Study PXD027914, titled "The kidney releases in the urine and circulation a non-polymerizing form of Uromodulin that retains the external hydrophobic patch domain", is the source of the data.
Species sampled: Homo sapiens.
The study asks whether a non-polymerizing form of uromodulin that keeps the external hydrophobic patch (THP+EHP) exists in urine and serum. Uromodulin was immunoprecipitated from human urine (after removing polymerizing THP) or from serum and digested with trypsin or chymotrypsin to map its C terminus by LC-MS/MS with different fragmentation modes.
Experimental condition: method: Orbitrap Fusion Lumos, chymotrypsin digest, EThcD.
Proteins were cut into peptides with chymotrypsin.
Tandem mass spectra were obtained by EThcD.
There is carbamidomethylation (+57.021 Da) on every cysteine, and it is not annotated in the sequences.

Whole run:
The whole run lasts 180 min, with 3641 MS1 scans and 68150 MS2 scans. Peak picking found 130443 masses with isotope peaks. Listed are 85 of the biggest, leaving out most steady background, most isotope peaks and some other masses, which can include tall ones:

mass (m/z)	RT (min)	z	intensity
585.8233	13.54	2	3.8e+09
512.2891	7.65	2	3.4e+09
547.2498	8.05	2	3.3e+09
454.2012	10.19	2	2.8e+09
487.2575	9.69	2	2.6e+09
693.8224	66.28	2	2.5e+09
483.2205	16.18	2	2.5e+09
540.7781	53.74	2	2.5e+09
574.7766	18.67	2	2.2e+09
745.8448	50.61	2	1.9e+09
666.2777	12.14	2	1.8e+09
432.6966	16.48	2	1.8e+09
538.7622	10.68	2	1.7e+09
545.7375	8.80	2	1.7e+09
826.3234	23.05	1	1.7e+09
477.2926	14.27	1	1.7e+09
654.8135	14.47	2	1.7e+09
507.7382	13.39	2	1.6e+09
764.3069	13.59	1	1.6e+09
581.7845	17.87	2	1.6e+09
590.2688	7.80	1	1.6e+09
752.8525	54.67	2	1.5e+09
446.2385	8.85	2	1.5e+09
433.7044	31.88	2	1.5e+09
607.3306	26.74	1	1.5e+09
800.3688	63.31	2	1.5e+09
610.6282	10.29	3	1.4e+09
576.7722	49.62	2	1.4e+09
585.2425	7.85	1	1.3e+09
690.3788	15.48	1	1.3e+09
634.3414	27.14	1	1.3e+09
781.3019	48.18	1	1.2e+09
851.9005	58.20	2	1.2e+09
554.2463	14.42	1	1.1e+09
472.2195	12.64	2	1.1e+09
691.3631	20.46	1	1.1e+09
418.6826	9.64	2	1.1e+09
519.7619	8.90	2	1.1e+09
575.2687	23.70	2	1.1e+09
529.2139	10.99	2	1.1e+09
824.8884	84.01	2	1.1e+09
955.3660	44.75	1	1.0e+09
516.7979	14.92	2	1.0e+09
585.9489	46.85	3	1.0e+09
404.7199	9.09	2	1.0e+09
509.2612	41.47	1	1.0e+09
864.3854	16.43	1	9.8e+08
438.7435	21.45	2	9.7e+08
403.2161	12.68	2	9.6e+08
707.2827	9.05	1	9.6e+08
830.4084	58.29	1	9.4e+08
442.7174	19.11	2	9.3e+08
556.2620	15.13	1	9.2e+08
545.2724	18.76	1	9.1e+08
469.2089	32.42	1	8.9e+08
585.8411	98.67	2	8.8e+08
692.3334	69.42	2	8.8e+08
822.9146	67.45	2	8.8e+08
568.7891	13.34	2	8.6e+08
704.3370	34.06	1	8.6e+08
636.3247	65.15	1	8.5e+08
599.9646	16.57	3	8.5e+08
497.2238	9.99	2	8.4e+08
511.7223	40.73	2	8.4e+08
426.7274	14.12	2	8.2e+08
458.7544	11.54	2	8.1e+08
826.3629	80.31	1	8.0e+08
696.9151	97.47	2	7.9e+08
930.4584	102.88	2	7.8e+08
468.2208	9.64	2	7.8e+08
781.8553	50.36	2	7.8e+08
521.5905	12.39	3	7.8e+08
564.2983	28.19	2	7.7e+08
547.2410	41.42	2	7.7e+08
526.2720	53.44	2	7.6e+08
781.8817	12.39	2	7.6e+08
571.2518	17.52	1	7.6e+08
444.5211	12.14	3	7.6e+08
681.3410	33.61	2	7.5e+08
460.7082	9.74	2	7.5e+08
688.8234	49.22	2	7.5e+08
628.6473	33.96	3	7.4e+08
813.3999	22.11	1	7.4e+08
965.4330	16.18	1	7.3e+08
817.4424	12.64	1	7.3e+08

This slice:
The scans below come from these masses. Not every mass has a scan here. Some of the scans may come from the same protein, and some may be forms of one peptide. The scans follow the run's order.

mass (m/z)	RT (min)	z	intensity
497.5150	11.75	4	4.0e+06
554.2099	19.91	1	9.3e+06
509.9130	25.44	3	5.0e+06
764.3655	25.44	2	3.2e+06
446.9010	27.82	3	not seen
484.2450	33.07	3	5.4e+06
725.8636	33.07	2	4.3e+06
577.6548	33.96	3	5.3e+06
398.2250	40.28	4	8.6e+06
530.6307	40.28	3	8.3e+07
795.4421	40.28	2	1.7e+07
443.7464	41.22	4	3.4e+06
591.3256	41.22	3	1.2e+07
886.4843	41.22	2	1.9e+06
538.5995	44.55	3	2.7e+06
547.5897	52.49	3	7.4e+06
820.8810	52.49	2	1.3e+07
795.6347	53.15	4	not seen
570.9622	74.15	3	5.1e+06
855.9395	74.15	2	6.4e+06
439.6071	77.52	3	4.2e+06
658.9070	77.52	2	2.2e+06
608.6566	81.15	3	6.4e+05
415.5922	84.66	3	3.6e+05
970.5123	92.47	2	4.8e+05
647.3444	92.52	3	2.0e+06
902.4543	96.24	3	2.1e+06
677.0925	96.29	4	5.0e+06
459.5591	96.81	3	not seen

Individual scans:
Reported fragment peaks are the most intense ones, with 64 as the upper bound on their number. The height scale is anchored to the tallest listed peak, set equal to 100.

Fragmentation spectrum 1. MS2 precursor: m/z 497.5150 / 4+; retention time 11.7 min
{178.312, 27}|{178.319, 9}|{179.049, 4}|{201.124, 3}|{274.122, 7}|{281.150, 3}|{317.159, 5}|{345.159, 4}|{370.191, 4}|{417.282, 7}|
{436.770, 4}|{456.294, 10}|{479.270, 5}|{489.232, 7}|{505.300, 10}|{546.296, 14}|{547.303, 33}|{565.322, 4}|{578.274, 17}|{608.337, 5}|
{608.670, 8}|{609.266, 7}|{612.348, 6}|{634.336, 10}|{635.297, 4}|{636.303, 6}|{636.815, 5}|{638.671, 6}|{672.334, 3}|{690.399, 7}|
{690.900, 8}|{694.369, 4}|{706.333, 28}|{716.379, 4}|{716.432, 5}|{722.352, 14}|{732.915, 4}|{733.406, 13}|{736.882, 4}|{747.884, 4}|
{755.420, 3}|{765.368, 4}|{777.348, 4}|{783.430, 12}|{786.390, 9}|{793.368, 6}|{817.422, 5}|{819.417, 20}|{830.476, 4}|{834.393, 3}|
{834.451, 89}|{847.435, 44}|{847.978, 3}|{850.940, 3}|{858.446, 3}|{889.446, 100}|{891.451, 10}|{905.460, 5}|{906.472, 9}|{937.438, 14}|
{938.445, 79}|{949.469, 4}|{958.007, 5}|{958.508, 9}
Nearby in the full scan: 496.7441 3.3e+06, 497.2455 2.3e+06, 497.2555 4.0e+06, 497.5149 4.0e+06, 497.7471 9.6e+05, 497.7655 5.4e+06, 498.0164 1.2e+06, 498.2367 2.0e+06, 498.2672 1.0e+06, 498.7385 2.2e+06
Proposed peptides:
1. GLTKEVARHDVREGKEY (0.90)
Source protein: N-acetylmuramoyl-L-alanine amidase (PGLYRP2, Q96PD5)
Fragment matches: c(4)+ 417.282, c(8)++ 436.770, c(9)++ 505.300, c(15)+++ 565.322, c(16)+++ 608.337, c(16)+++ M+1 608.670, z(5)+ 609.266, c(11)++ 612.348, z(10)++ 636.815, z(16)+++ 638.671, z(11)++ 672.334, c(12)++ 690.399, c(12)++ M+1 690.900, c(7)+ 716.432, z(6)+ 765.368, c(14)++ 783.430, z(13)++ 786.390, y(14)++ 858.446

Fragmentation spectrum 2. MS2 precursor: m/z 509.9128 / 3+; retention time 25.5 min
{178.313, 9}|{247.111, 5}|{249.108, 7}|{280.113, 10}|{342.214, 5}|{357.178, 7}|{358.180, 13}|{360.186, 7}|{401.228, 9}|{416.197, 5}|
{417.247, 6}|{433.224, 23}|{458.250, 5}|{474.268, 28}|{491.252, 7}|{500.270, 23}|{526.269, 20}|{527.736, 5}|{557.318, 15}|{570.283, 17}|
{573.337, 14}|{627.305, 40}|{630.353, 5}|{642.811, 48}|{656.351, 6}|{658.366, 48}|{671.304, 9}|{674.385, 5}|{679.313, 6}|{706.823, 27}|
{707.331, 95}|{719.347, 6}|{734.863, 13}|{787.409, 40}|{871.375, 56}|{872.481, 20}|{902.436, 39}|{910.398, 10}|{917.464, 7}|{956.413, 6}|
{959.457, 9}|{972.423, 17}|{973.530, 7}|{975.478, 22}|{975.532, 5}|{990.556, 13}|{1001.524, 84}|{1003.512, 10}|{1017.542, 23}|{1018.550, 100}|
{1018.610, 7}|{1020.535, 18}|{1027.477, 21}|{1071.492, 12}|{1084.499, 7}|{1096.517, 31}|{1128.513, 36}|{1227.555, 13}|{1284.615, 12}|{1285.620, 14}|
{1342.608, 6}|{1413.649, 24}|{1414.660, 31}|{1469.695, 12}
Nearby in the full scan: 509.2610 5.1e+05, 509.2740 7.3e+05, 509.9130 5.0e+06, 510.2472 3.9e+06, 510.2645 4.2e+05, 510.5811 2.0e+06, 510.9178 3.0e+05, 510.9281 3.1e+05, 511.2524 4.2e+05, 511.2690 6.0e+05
Proposed peptides:
1. VANMHGDETVGREL (0.99)
Source protein: Carboxypeptidase M (CPM, P14384)
Fragment matches: z(3)+ 401.228, b(4)+ 416.197, y(3)+ 417.247, c(4)+ 433.224, z(4)+ 458.250, y(4)+ 474.268, b(10)++ 527.736, z(5)+ 557.318, c(5)+ 570.283, y(5)+ 573.337, c(6)+ 627.305, c(12)++ 642.811, z(6)+ 658.366, z(12)++ 671.304, y(6)+ 674.385, y(12)++ 679.313, z(13)++ 706.823, c(13)++ 707.331, z(7)+ 787.409, c(8)+ 871.375, z(8)+ 902.436, z(9)+ 959.457, c(9)+ 972.423, y(9)+ 975.478, c(10)+ 1071.492, z(10)+ 1096.517, c(11)+ 1128.513, z(11)+ 1227.555, c(12)+ 1284.615, c(12)+ M+1 1285.620, z(12)+H+ 1342.608, c(13)+ 1413.649, c(13)+ M+1 1414.660

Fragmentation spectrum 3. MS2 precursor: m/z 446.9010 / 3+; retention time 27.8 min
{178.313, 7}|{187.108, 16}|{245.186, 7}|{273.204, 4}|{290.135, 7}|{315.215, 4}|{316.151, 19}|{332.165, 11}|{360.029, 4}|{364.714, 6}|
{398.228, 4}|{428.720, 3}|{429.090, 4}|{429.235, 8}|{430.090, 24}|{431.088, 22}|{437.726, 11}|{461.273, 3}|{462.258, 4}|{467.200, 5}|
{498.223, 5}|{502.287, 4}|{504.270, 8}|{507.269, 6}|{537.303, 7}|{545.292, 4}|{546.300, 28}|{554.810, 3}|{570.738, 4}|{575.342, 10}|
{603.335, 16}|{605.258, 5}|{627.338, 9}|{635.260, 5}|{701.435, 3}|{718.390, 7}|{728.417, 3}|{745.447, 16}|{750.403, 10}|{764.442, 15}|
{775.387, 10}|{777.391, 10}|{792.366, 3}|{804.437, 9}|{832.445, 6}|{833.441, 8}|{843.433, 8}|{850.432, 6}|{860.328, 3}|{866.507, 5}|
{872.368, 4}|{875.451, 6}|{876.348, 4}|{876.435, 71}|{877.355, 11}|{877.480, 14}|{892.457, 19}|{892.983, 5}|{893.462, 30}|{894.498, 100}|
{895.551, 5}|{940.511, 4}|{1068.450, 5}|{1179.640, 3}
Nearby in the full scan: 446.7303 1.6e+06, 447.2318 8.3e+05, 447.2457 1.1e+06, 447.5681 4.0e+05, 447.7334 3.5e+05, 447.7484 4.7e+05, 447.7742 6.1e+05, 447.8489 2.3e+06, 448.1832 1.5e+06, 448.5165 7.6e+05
Proposed peptides: unidentified

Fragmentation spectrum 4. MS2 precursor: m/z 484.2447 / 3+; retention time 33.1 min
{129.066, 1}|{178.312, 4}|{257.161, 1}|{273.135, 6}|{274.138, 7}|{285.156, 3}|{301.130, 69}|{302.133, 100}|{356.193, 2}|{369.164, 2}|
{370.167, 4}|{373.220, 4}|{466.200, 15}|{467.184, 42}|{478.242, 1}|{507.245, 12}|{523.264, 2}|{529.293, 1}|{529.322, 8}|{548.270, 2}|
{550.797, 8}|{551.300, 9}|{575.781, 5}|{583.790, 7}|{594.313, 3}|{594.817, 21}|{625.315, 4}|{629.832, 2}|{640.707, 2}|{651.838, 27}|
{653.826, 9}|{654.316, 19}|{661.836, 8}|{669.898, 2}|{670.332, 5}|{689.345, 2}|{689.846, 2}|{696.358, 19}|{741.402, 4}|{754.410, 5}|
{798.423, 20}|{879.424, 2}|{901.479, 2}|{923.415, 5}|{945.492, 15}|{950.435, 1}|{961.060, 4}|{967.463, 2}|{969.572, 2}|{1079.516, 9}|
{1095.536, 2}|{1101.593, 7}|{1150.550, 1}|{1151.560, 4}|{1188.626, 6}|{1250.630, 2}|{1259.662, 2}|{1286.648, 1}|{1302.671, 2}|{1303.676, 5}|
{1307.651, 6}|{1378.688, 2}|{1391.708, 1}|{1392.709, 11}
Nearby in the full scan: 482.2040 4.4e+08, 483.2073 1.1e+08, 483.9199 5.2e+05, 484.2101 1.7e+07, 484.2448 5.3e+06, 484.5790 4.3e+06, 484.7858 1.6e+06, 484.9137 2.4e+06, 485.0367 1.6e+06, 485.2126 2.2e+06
Proposed peptides:
1. GAGVARDPGFRSNF (0.99)
Source protein: N-acetylmuramoyl-L-alanine amidase (PGLYRP2, Q96PD5)
Fragment matches: b(2)+ 129.066, a(4)+ 257.161, b(4)+ 285.156, b(5)+ 356.193, c(5)+ 373.220, prec-H2O+++ 478.242, z(4)+ 507.245, y(4)+ 523.264, c(6)+ 529.322, y(9)++ 548.270, c(11)++ 551.300, z(10)++ 575.781, y(10)++ 583.790, c(12)++ 594.817, z(11)++ 625.315, c(13)++ 651.838, z(12)++ 653.826, z(5)+ 654.316, y(12)++ 661.836, y(5)+ 670.332, z(13)++ 689.345, z(13)++ M+1 689.846, c(8)+ 741.402, c(9)+ 798.423, z(8)+ 923.415, c(10)+ 945.492, z(9)+ 1079.516, y(9)+ 1095.536, c(11)+ 1101.593, z(10)+ 1150.550, z(10)+H+ 1151.560, c(12)+ 1188.626, z(11)+H+ 1250.630, c(13)+ 1302.671, z(12)+H+ 1307.651, z(13)+H+ 1378.688

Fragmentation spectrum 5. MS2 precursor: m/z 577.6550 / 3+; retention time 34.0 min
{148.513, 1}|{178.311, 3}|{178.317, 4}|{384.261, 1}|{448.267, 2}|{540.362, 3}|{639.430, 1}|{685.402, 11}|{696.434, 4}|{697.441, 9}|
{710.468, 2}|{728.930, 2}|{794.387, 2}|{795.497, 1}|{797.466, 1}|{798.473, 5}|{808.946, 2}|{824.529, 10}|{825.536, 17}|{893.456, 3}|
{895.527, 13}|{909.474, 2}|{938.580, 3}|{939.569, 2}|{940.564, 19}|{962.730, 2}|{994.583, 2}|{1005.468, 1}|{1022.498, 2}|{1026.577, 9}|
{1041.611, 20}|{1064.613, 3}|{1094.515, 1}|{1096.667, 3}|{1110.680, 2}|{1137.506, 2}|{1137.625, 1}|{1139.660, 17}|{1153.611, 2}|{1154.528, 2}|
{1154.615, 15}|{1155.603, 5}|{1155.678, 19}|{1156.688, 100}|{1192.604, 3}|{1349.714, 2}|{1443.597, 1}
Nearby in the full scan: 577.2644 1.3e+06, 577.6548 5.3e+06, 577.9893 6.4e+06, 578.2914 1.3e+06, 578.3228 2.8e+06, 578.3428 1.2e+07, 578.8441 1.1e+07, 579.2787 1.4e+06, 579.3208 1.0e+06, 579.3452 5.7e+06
Proposed peptides:
1. VPVARVAEVRGPAHCL (0.90)
Source protein: Nicotinate-nucleotide pyrophosphorylase [carboxylating] (QPRT, Q15274)
Fragment matches: c(4)+ 384.261, c(5)+ 540.362, c(6)+ 639.430, c(7)+ 710.468, c(14)++ 728.930, z(7)+ 794.387, c(15)++ 808.946, z(8)+ 893.456, y(8)+ 909.474, c(9)+ 938.580, z(9)+ 1022.498, z(11)+ 1192.604, z(12)+H+ 1349.714

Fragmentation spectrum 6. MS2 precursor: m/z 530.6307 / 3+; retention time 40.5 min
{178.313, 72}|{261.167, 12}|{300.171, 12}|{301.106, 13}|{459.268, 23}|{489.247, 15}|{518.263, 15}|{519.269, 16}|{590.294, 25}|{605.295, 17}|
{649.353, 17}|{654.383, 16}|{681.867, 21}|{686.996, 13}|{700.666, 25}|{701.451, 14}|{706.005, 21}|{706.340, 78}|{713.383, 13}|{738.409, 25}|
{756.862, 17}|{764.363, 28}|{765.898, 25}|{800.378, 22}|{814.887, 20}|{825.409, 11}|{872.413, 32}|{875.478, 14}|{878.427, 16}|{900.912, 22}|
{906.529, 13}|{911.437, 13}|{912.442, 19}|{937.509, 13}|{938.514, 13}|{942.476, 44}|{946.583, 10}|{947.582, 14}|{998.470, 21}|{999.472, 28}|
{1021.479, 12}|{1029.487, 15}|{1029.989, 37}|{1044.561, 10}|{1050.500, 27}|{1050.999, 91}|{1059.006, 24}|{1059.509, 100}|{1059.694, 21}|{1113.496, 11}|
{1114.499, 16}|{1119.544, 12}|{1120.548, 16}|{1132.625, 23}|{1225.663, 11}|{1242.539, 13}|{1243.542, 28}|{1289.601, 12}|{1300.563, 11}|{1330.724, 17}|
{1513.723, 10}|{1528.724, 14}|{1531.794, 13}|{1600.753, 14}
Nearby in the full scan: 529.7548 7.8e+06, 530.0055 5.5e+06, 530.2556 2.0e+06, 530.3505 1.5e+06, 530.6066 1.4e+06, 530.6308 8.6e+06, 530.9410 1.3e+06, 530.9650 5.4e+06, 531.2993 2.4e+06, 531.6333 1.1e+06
Proposed peptides:
1. SRTPEPRPSLSHLL (0.90)
Source protein: N-acetylmuramoyl-L-alanine amidase (PGLYRP2, Q96PD5)
Fragment matches: c(2)+ 261.167, c(4)+ 459.268, z(6)+H+ 654.383, c(12)++ 681.867, c(13)++ 738.409, z(8)+ 906.529, c(8)-H+ 937.509, c(8)+ 938.514, z(10)+ 1132.625, c(11)+ 1225.663, z(12)+ 1330.724

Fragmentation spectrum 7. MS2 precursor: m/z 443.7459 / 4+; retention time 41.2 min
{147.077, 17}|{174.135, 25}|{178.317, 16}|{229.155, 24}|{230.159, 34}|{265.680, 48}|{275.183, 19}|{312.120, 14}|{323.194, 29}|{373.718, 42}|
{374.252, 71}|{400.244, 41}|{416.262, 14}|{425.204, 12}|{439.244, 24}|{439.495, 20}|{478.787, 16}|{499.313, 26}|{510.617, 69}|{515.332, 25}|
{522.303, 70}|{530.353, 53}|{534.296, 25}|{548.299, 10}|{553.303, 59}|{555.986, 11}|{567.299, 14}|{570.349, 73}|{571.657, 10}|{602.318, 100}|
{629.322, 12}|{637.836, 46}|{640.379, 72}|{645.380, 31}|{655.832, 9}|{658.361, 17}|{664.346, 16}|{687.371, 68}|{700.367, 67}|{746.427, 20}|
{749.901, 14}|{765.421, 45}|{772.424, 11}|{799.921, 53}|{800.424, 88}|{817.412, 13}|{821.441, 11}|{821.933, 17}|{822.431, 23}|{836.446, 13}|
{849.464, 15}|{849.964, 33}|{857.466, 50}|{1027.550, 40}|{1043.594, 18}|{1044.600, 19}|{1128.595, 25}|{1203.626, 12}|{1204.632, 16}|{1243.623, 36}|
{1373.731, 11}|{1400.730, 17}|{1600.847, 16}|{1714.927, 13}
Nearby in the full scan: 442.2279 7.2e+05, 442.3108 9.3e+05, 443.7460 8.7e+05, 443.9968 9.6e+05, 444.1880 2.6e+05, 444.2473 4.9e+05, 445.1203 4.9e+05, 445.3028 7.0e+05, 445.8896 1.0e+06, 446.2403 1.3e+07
Proposed peptides:
1. RTVRDTLPSCAVRAGL (0.99)
Source protein: N-acetylmuramoyl-L-alanine amidase (PGLYRP2, Q96PD5)
Fragment matches: c(1)+ 174.135, a(2)+ 230.159, c(4)++ 265.680, c(2)+ 275.183, c(5)++ 323.194, c(6)++ 373.718, c(3)+ 374.252, z(4)+ 400.244, y(4)+ 416.262, prec-H2O++++ 439.244, prec-H2O++++ M+1 439.495, c(8)++ 478.787, z(5)+ 499.313, c(13)+++ 510.617, y(5)+ 515.332, c(9)++ 522.303, c(4)+ 530.353, c(14)+++ 534.296, c(15)+++ 553.303, z(6)+ 570.349, c(10)++ 602.318, b(11)++ 629.322, c(11)++ 637.836, c(5)+ 645.380, c(12)++ 687.371, z(13)++ 700.367, c(6)+ 746.427, z(14)++ 749.901, c(13)++ 765.421, y(15)-NH3++ 799.921, z(15)++ 800.424, z(8)+ 817.412, z(10)+ 1027.550, c(9)+ 1043.594, c(9)+ M+1 1044.600, z(11)+ 1128.595, c(10)+ 1203.626, c(10)+ M+1 1204.632, z(12)+ 1243.623, c(12)+ 1373.731, z(13)+H+ 1400.730, z(15)+H+ 1600.847

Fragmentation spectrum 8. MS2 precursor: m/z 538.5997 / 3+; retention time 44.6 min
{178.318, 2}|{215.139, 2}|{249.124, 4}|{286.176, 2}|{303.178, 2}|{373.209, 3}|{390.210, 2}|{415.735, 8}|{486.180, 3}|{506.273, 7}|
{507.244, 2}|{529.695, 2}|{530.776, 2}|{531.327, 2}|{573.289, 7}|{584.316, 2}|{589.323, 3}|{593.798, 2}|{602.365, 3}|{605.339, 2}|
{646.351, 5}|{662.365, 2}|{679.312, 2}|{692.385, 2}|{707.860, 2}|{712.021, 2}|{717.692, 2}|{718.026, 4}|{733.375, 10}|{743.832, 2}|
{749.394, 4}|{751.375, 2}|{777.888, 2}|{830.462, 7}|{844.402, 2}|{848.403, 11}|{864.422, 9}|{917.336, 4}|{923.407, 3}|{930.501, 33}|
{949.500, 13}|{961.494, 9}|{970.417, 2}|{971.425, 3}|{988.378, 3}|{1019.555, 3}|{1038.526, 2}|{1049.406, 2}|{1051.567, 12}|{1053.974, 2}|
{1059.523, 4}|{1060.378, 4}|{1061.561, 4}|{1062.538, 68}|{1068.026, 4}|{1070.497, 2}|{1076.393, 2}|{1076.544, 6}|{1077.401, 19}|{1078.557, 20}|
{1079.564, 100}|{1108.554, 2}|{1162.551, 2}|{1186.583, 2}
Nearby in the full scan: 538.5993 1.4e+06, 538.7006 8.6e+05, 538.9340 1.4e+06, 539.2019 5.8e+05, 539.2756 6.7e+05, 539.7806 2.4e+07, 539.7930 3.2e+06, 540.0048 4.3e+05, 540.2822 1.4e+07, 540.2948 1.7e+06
Relative to scan 4, the neutral mass is about 163.07 Da heavier. Recurring here: scan 4's z(4)+ and z(8)+. Moved by the same mass, divided by the ion's charge: scan 4's c(6)+ to 692.385 (c(7)+ here), c(9)+ to 961.494 (c(10)+ here), c(10)+ to 1108.554 (c(11)+ here), c(13)++ to 733.375 (c(14)++ here).
Proposed peptides:
1. YGAGVARDPGFRSNF (0.80)
2. another sequence or form (0.20)
Source protein: N-acetylmuramoyl-L-alanine amidase (PGLYRP2, Q96PD5), if the peptide is right
Fragment matches: z(4)+ 507.244, c(7)+ 692.385, c(14)++ 733.375, z(8)+ 923.407, c(10)+ 961.494, c(11)+ 1108.554

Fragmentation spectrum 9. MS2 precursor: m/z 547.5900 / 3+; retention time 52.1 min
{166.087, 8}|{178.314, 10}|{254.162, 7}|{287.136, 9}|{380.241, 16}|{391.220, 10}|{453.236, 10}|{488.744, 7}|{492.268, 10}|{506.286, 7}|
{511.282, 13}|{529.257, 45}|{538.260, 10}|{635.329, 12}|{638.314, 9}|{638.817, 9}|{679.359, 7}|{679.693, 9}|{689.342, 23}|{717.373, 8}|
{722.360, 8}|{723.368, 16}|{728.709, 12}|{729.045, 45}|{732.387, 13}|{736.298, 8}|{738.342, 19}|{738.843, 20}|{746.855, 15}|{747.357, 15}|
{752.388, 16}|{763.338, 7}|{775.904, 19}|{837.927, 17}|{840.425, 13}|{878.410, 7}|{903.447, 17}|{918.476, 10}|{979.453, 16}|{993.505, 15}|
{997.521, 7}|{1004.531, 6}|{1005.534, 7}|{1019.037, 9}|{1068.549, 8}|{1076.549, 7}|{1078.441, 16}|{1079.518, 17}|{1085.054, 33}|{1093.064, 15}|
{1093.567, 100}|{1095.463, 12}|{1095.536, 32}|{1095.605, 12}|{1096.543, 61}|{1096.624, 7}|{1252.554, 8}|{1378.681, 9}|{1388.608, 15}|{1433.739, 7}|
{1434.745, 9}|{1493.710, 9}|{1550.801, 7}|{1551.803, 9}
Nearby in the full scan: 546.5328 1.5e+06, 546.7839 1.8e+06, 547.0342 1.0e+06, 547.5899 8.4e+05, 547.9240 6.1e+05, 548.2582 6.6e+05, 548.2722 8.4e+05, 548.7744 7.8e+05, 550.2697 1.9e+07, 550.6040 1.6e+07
Proposed peptides:
1. VHHTYVPAPPCTDF (0.98)
Source protein: N-acetylmuramoyl-L-alanine amidase (PGLYRP2, Q96PD5)
Fragment matches: y(1)+ 166.087, c(2)+ 254.162, c(3)+ 391.220, b(8)++ 453.236, c(4)+ 492.268, c(11)++ 638.817, c(12)++ 689.342, y(6)+ 736.298, b(13)++ 738.342, b(13)++ M+1 738.843, c(13)++ 746.855, c(13)++ M+1 747.357, z(13)++ 763.338, z(11)+H+ 1252.554, z(12)+ 1388.608

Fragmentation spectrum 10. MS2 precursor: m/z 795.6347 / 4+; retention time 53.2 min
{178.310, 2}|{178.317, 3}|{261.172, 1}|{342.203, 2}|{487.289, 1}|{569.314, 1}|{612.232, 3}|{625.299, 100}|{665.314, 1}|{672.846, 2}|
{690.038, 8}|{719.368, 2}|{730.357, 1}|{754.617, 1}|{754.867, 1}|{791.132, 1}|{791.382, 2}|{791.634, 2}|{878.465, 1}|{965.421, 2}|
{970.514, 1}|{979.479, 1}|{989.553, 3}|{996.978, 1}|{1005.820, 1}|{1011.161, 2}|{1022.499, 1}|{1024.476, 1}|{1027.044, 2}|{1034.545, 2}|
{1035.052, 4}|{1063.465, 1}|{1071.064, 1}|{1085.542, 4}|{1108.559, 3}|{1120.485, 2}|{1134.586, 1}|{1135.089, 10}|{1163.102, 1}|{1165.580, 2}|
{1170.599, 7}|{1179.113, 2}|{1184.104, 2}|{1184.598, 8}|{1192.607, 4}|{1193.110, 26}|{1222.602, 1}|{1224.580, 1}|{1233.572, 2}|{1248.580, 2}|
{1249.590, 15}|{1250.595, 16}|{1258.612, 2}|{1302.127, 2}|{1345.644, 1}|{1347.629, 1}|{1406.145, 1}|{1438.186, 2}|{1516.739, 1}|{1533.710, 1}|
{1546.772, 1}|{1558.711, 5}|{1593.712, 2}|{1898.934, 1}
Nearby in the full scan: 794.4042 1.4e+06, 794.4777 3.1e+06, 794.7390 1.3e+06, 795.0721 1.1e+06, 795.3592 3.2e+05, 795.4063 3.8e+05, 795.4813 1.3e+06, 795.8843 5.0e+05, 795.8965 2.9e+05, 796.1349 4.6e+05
Proposed peptides: unassigned

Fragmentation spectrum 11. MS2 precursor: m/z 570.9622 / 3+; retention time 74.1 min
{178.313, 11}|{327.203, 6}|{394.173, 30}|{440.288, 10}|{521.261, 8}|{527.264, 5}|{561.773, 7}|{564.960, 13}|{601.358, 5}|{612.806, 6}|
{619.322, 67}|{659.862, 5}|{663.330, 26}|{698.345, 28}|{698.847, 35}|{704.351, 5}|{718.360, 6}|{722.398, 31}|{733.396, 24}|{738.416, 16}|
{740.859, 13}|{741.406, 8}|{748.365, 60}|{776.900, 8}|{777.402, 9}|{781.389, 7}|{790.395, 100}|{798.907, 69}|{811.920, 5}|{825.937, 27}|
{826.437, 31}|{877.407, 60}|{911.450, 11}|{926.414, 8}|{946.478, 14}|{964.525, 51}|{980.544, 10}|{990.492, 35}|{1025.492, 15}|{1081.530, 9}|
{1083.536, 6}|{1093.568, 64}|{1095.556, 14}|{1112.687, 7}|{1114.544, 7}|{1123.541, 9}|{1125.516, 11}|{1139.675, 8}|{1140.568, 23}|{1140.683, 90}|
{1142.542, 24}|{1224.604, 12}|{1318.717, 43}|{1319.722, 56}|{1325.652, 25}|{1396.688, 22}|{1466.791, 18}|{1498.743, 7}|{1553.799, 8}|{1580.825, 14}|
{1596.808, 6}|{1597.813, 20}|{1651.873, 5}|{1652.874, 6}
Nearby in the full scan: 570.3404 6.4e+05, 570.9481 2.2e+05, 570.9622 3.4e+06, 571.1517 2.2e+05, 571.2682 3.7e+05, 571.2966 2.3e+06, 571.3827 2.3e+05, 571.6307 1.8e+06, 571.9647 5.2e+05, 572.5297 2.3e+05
Proposed peptides:
1. DNFKPEELHPTATVL (0.99)
Source protein: Nicotinate-nucleotide pyrophosphorylase [carboxylating] (QPRT, Q15274)
Fragment matches: c(3)+ 394.173, c(4)-H+ 521.261, prec-H2O+++ 564.960, y(6)+ 601.358, c(10)++ 612.806, c(5)+ 619.322, z(12)++ 659.862, c(11)++ 663.330, c(12)++ 698.847, z(7)+ 722.398, z(13)++ 733.396, y(7)+ 738.416, b(13)++ 740.859, y(13)++ 741.406, c(6)+ 748.365, b(14)-H2O++ 781.389, b(14)++ 790.395, c(14)++ 798.907, c(7)+ 877.407, z(9)+ 964.525, y(9)+ 980.544, c(8)+ 990.492, z(10)+ 1093.568, c(10)+ 1224.604, z(12)+ 1318.717, z(12)+H+ 1319.722, c(11)+ 1325.652, c(12)+ 1396.688, z(13)+H+ 1466.791, c(14)+ 1596.808

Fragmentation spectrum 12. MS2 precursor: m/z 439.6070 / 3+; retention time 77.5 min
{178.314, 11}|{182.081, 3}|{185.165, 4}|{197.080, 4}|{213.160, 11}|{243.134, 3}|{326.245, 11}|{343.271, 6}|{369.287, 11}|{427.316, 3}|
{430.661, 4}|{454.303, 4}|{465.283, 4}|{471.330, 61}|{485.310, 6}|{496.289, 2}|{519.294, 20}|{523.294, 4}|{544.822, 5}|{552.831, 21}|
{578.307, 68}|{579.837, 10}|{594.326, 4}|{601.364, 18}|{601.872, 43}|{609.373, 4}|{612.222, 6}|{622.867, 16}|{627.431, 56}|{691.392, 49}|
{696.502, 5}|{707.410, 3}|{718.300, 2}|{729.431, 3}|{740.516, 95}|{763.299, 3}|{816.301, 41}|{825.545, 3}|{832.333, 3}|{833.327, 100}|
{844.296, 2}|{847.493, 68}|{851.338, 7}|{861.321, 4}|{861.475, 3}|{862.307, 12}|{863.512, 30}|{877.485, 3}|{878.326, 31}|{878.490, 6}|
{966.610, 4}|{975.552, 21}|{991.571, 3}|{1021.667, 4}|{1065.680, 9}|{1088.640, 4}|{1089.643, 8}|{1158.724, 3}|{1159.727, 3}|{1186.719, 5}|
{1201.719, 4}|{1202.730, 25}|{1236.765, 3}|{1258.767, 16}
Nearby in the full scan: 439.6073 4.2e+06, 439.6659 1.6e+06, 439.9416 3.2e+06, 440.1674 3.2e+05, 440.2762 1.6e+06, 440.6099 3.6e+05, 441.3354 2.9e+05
Proposed peptides:
1. VLLQRLEPVHL (0.99)
Source protein: N-acetylmuramoyl-L-alanine amidase (PGLYRP2, Q96PD5)
Fragment matches: a(2)+ 185.165, b(2)+ 213.160, int LE 243.134, b(3)+ 326.245, c(3)+ 343.271, b(4)+ 454.303, y(4)+ 465.283, c(4)+ 471.330, y(8)++ 496.289, z(9)++ 544.822, y(9)++ 552.831, z(5)+ 578.307, y(5)+ 594.326, z(10)++ 601.364, c(10)++ 601.872, y(10)++ 609.373, c(5)+ 627.431, z(6)+ 691.392, y(6)+ 707.410, c(6)+ 740.516, z(7)+ 847.493, y(7)+ 863.512, c(8)+ 966.610, z(8)+ 975.552, y(8)+ 991.571, c(9)+ 1065.680, z(9)+ 1088.640, z(9)+H+ 1089.643, z(10)+ 1201.719, c(10)+ 1202.730

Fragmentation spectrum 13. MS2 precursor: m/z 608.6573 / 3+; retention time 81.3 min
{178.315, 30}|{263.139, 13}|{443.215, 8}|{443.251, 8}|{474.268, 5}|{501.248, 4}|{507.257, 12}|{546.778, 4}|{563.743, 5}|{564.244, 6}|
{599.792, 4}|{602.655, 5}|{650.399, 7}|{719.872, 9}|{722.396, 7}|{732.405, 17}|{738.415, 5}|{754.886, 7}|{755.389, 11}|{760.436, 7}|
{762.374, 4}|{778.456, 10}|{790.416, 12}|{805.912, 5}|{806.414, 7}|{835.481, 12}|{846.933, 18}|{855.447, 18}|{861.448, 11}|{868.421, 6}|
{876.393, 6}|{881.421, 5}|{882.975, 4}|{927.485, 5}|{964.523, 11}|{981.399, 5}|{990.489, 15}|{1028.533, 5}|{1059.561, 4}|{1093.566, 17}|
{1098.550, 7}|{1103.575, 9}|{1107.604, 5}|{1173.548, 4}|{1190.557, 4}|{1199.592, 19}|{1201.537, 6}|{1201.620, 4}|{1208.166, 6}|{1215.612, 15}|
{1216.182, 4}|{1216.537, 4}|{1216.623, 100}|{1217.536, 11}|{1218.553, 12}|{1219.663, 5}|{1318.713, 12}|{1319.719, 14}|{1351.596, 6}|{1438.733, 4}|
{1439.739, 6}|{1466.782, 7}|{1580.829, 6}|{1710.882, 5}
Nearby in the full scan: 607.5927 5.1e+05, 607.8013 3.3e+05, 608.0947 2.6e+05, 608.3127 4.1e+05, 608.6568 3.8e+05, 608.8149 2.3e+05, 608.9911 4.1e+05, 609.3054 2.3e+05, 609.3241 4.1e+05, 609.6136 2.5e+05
Relative to scan 11, the neutral mass is about 113.09 Da heavier. Shared peaks include scan 11's y(7)+, z(7)+, z(9)+, z(10)+ and z(12)+. Moved by the same mass, divided by the ion's charge: that scan's b(14)++ to 846.933 (b(15)++ here), c(3)+ to 507.257 (c(4)+ here), c(5)+ to 732.405 (c(6)+ here), c(6)+ to 861.448 (c(7)+ here), c(7)+ to 990.489 (c(8)+ here).
Proposed peptides:
1. LDNFKPEELHPTATVL (0.99)
Source protein: Nicotinate-nucleotide pyrophosphorylase [carboxylating] (QPRT, Q15274)
Fragment matches: c(4)+ 507.257, prec-H2O+++ 602.655, c(12)++ 719.872, z(7)+ 722.396, c(6)+ 732.405, y(7)+ 738.415, c(13)++ 755.389, z(14)++ 790.416, c(14)++ 805.912, c(14)++ M+1 806.414, z(8)+ 835.481, b(15)++ 846.933, c(15)++ 855.447, c(7)+ 861.448, z(9)+ 964.523, c(8)+ 990.489, z(10)+ 1093.566, c(9)+ 1103.575, z(12)+ 1318.713, z(12)+H+ 1319.719, c(12)+ 1438.733, c(12)+ M+1 1439.739, z(13)+H+ 1466.782, z(14)+H+ 1580.829, y(15)+ 1710.882

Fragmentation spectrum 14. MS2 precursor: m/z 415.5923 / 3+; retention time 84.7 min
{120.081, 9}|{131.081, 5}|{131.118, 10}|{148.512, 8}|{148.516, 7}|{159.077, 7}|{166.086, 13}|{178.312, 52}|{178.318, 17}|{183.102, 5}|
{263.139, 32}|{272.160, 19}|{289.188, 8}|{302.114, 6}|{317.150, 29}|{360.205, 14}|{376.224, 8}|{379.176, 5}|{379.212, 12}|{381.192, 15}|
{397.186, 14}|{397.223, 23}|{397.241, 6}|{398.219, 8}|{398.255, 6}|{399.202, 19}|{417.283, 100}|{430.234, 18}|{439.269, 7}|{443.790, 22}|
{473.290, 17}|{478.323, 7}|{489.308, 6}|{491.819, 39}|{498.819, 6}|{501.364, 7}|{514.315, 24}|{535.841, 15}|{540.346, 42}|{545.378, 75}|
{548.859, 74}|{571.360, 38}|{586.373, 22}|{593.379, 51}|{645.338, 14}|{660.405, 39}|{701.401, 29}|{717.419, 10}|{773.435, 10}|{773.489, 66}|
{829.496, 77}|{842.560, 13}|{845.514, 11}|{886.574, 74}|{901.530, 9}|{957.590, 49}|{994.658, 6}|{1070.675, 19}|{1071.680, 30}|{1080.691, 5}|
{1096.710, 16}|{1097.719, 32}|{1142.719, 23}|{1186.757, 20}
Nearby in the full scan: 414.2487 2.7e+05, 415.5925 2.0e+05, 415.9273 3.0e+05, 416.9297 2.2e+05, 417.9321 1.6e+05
Proposed peptides:
1. SALKKDILLPF (0.99)
Source protein: Carboxypeptidase M (CPM, P14384)
Fragment matches: imm F 120.081, a(2)+ 131.081, b(2)+ 159.077, y(1)+ 166.086, y(2)+ 263.139, b(3)+ 272.160, c(3)+ 289.188, z(3)+ 360.205, y(3)+ 376.224, c(4)+ 417.283, c(8)++ 443.790, z(4)+ 473.290, y(4)+ 489.308, b(9)++ 491.819, z(9)++ 535.841, b(10)++ 540.346, c(5)+ 545.378, c(10)++ 548.859, z(10)++ 571.360, z(5)+ 586.373, c(6)+ 660.405, z(6)+ 701.401, y(6)+ 717.419, c(7)+ 773.489, z(7)+ 829.496, y(7)+ 845.514, c(8)+ 886.574, z(8)+ 957.590, z(9)+ 1070.675, z(9)+H+ 1071.680, c(10)+ 1096.710, z(10)+H+ 1142.719

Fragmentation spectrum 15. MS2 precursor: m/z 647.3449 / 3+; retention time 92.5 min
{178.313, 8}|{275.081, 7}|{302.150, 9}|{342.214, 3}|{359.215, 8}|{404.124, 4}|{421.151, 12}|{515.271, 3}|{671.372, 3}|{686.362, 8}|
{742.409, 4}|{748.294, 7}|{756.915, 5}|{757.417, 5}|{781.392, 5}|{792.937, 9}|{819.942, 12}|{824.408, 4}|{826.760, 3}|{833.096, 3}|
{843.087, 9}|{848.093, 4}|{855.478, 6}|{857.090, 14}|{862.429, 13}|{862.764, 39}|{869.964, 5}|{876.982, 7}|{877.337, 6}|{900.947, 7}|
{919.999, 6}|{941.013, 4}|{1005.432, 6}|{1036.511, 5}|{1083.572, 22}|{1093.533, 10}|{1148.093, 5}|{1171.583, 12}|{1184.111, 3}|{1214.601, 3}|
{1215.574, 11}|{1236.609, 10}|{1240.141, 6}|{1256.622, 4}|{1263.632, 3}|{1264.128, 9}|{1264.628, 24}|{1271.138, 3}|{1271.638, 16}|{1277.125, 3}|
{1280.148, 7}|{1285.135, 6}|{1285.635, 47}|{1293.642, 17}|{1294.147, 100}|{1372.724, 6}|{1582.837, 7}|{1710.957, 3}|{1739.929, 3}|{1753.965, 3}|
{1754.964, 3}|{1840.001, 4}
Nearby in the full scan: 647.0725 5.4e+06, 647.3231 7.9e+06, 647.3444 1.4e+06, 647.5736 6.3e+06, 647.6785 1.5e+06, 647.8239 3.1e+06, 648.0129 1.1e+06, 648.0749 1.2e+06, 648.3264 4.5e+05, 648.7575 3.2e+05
Proposed peptides:
1. QGRRVINLPLDSM(+15.99)AAPW (0.90)
Source protein: N-acetylmuramoyl-L-alanine amidase (PGLYRP2, Q96PD5)
Fragment matches: y(2)+ 302.150, c(3)+ 359.215, c(13)++ 757.417, c(14)++ 792.937, b(15)++ 819.942, z(15)++ 869.964, c(16)++ 876.982, z(11)+H+ 1215.574, z(15)+H+ 1739.929

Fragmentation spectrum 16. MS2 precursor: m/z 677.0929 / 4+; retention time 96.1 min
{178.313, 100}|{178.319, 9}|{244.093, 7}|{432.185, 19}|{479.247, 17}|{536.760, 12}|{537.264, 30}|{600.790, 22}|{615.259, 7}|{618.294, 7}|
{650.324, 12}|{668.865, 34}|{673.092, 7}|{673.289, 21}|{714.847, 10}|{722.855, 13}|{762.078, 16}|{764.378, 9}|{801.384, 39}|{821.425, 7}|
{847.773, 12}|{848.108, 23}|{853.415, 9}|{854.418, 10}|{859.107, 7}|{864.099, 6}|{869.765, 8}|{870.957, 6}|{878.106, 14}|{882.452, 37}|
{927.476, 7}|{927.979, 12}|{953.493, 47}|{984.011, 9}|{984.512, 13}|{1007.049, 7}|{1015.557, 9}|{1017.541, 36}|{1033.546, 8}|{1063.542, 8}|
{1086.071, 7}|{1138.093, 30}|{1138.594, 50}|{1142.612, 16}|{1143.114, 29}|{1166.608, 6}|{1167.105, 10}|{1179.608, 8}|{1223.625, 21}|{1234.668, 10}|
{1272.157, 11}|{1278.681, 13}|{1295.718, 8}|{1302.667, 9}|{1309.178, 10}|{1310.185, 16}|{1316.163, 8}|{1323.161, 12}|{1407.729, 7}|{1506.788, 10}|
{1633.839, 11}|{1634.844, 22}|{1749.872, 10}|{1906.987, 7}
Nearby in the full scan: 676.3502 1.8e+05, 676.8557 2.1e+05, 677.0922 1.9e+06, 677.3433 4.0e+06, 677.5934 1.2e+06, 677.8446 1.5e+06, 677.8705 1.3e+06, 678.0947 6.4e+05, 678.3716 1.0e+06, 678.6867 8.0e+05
Proposed peptides:
1. DQNGNPLPNVIVEVQDRKHICPY (0.99)
Source protein: Carboxypeptidase M (CPM, P14384)
Fragment matches: b(2)+ 244.093, c(4)+ 432.185, z(7)++ 479.247, z(8)++ 536.760, z(9)++ 600.790, z(10)++ 650.324, z(5)+ 673.289, z(11)++ 714.847, y(11)++ 722.855, c(20)+++ 762.078, z(12)++ 764.378, z(6)+ 801.384, y(21)+++ 821.425, c(22)+++ 847.773, c(22)+++ M+1 848.108, c(8)+ 853.415, c(8)+ M+1 854.418, z(15)++ 927.476, z(15)++ M+1 927.979, c(17)++ 953.493, y(16)++ 984.011, y(16)++ M+1 984.512, c(18)++ 1017.541, c(19)++ 1086.071, z(19)++ 1138.093, z(19)++ M+1 1138.594, c(20)++ 1142.612, c(20)++ M+1 1143.114, z(20)++ 1166.608, z(20)++ M+1 1167.105, c(11)+ 1179.608, z(21)++ 1223.625, c(12)+ 1278.681, c(13)+ 1407.729, c(14)+ 1506.788, c(15)-H+ 1633.839, c(15)+ 1634.844, c(16)+ 1749.872

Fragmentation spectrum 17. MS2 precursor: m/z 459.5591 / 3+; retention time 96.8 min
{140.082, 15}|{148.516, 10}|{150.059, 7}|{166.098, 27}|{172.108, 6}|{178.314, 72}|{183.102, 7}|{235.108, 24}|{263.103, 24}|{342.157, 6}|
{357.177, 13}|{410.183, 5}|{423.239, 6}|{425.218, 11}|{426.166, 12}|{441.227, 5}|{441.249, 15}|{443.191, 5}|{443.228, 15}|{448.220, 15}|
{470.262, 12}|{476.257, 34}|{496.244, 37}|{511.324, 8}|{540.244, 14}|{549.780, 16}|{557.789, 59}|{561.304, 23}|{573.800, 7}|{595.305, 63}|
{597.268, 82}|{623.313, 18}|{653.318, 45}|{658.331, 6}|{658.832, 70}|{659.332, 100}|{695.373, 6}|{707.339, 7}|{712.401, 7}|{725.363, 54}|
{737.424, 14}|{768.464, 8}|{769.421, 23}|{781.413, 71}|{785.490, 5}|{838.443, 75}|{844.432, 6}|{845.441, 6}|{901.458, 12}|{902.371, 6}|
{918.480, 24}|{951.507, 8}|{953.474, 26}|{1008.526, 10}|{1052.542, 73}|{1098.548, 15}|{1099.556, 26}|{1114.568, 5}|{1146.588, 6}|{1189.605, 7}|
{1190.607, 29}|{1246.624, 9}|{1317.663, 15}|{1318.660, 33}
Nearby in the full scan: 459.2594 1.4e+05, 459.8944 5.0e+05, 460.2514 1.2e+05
Proposed peptides:
1. DFYPGKIDVHW (0.99)
Source protein: Zinc-alpha-2-glycoprotein (AZGP1, P25311)
Fragment matches: a(2)+ 235.108, b(2)+ 263.103, y(2)+ 342.157, b(3)+ 426.166, y(3)+ 441.227, c(3)+ 443.191, y(8)++ 476.257, c(4)+ 540.244, z(9)++ 549.780, y(9)++ 557.789, c(10)++ 595.305, c(5)+ 597.268, z(10)++ 623.313, z(5)+ 653.318, c(6)+ 725.363, z(6)+ 781.413, c(7)+ 838.443, y(8)+ 951.507, c(8)+ 953.474, c(9)+ 1052.542, z(9)+ 1098.548, z(9)+H+ 1099.556, y(9)+ 1114.568, c(10)+ 1189.605, z(10)+H+ 1246.624

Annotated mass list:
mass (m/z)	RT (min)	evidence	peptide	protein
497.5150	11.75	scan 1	GLTKEVARHDVREGKEY	PGLYRP2
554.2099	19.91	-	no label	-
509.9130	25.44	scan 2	VANMHGDETVGREL	CPM
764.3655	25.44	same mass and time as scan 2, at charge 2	VANMHGDETVGREL	CPM
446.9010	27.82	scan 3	no label	-
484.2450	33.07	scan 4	GAGVARDPGFRSNF	PGLYRP2
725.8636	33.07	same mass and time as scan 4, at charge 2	GAGVARDPGFRSNF	PGLYRP2
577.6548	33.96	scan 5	VPVARVAEVRGPAHCL	QPRT
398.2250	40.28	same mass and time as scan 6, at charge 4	SRTPEPRPSLSHLL	PGLYRP2
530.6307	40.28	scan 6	SRTPEPRPSLSHLL	PGLYRP2
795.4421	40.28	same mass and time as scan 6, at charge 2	SRTPEPRPSLSHLL	PGLYRP2
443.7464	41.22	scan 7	RTVRDTLPSCAVRAGL	PGLYRP2
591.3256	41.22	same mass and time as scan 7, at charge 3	RTVRDTLPSCAVRAGL	PGLYRP2
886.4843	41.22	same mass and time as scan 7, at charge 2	RTVRDTLPSCAVRAGL	PGLYRP2
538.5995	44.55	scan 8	YGAGVARDPGFRSNF (uncertain)	PGLYRP2, if the peptide is right
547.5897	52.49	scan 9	VHHTYVPAPPCTDF	PGLYRP2
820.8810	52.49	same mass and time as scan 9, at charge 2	VHHTYVPAPPCTDF	PGLYRP2
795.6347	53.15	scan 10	no label	-
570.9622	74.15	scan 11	DNFKPEELHPTATVL	QPRT
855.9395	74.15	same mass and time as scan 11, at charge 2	DNFKPEELHPTATVL	QPRT
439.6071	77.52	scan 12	VLLQRLEPVHL	PGLYRP2
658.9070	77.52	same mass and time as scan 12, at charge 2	VLLQRLEPVHL	PGLYRP2
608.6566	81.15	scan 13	LDNFKPEELHPTATVL	QPRT
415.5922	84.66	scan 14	SALKKDILLPF	CPM
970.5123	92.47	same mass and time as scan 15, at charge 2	QGRRVINLPLDSM(+15.99)AAPW	PGLYRP2
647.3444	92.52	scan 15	QGRRVINLPLDSM(+15.99)AAPW	PGLYRP2
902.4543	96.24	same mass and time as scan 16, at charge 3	DQNGNPLPNVIVEVQDRKHICPY	CPM
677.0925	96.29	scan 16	DQNGNPLPNVIVEVQDRKHICPY	CPM
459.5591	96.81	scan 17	DFYPGKIDVHW	AZGP1

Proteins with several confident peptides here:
- Scans 1, 4, 6, 7, 9, 12 and 15: 7 peptides of N-acetylmuramoyl-L-alanine amidase (PGLYRP2, Q96PD5). These scans cover residues 92-108, 133-149, 287-300, 305-318, 341-351, 409-422 and 497-512 of its 576 residues. Scan 8 may belong here too.
- Scans 2, 14 and 16: 3 peptides of Carboxypeptidase M (CPM, P14384). These scans cover residues 79-92, 321-343 and 386-396 of its 443 residues.
- Scans 5, 11 and 13: 3 peptides of Nicotinate-nucleotide pyrophosphorylase [carboxylating] (QPRT, Q15274). These scans cover residues 82-97 and 221-236 of its 297 residues.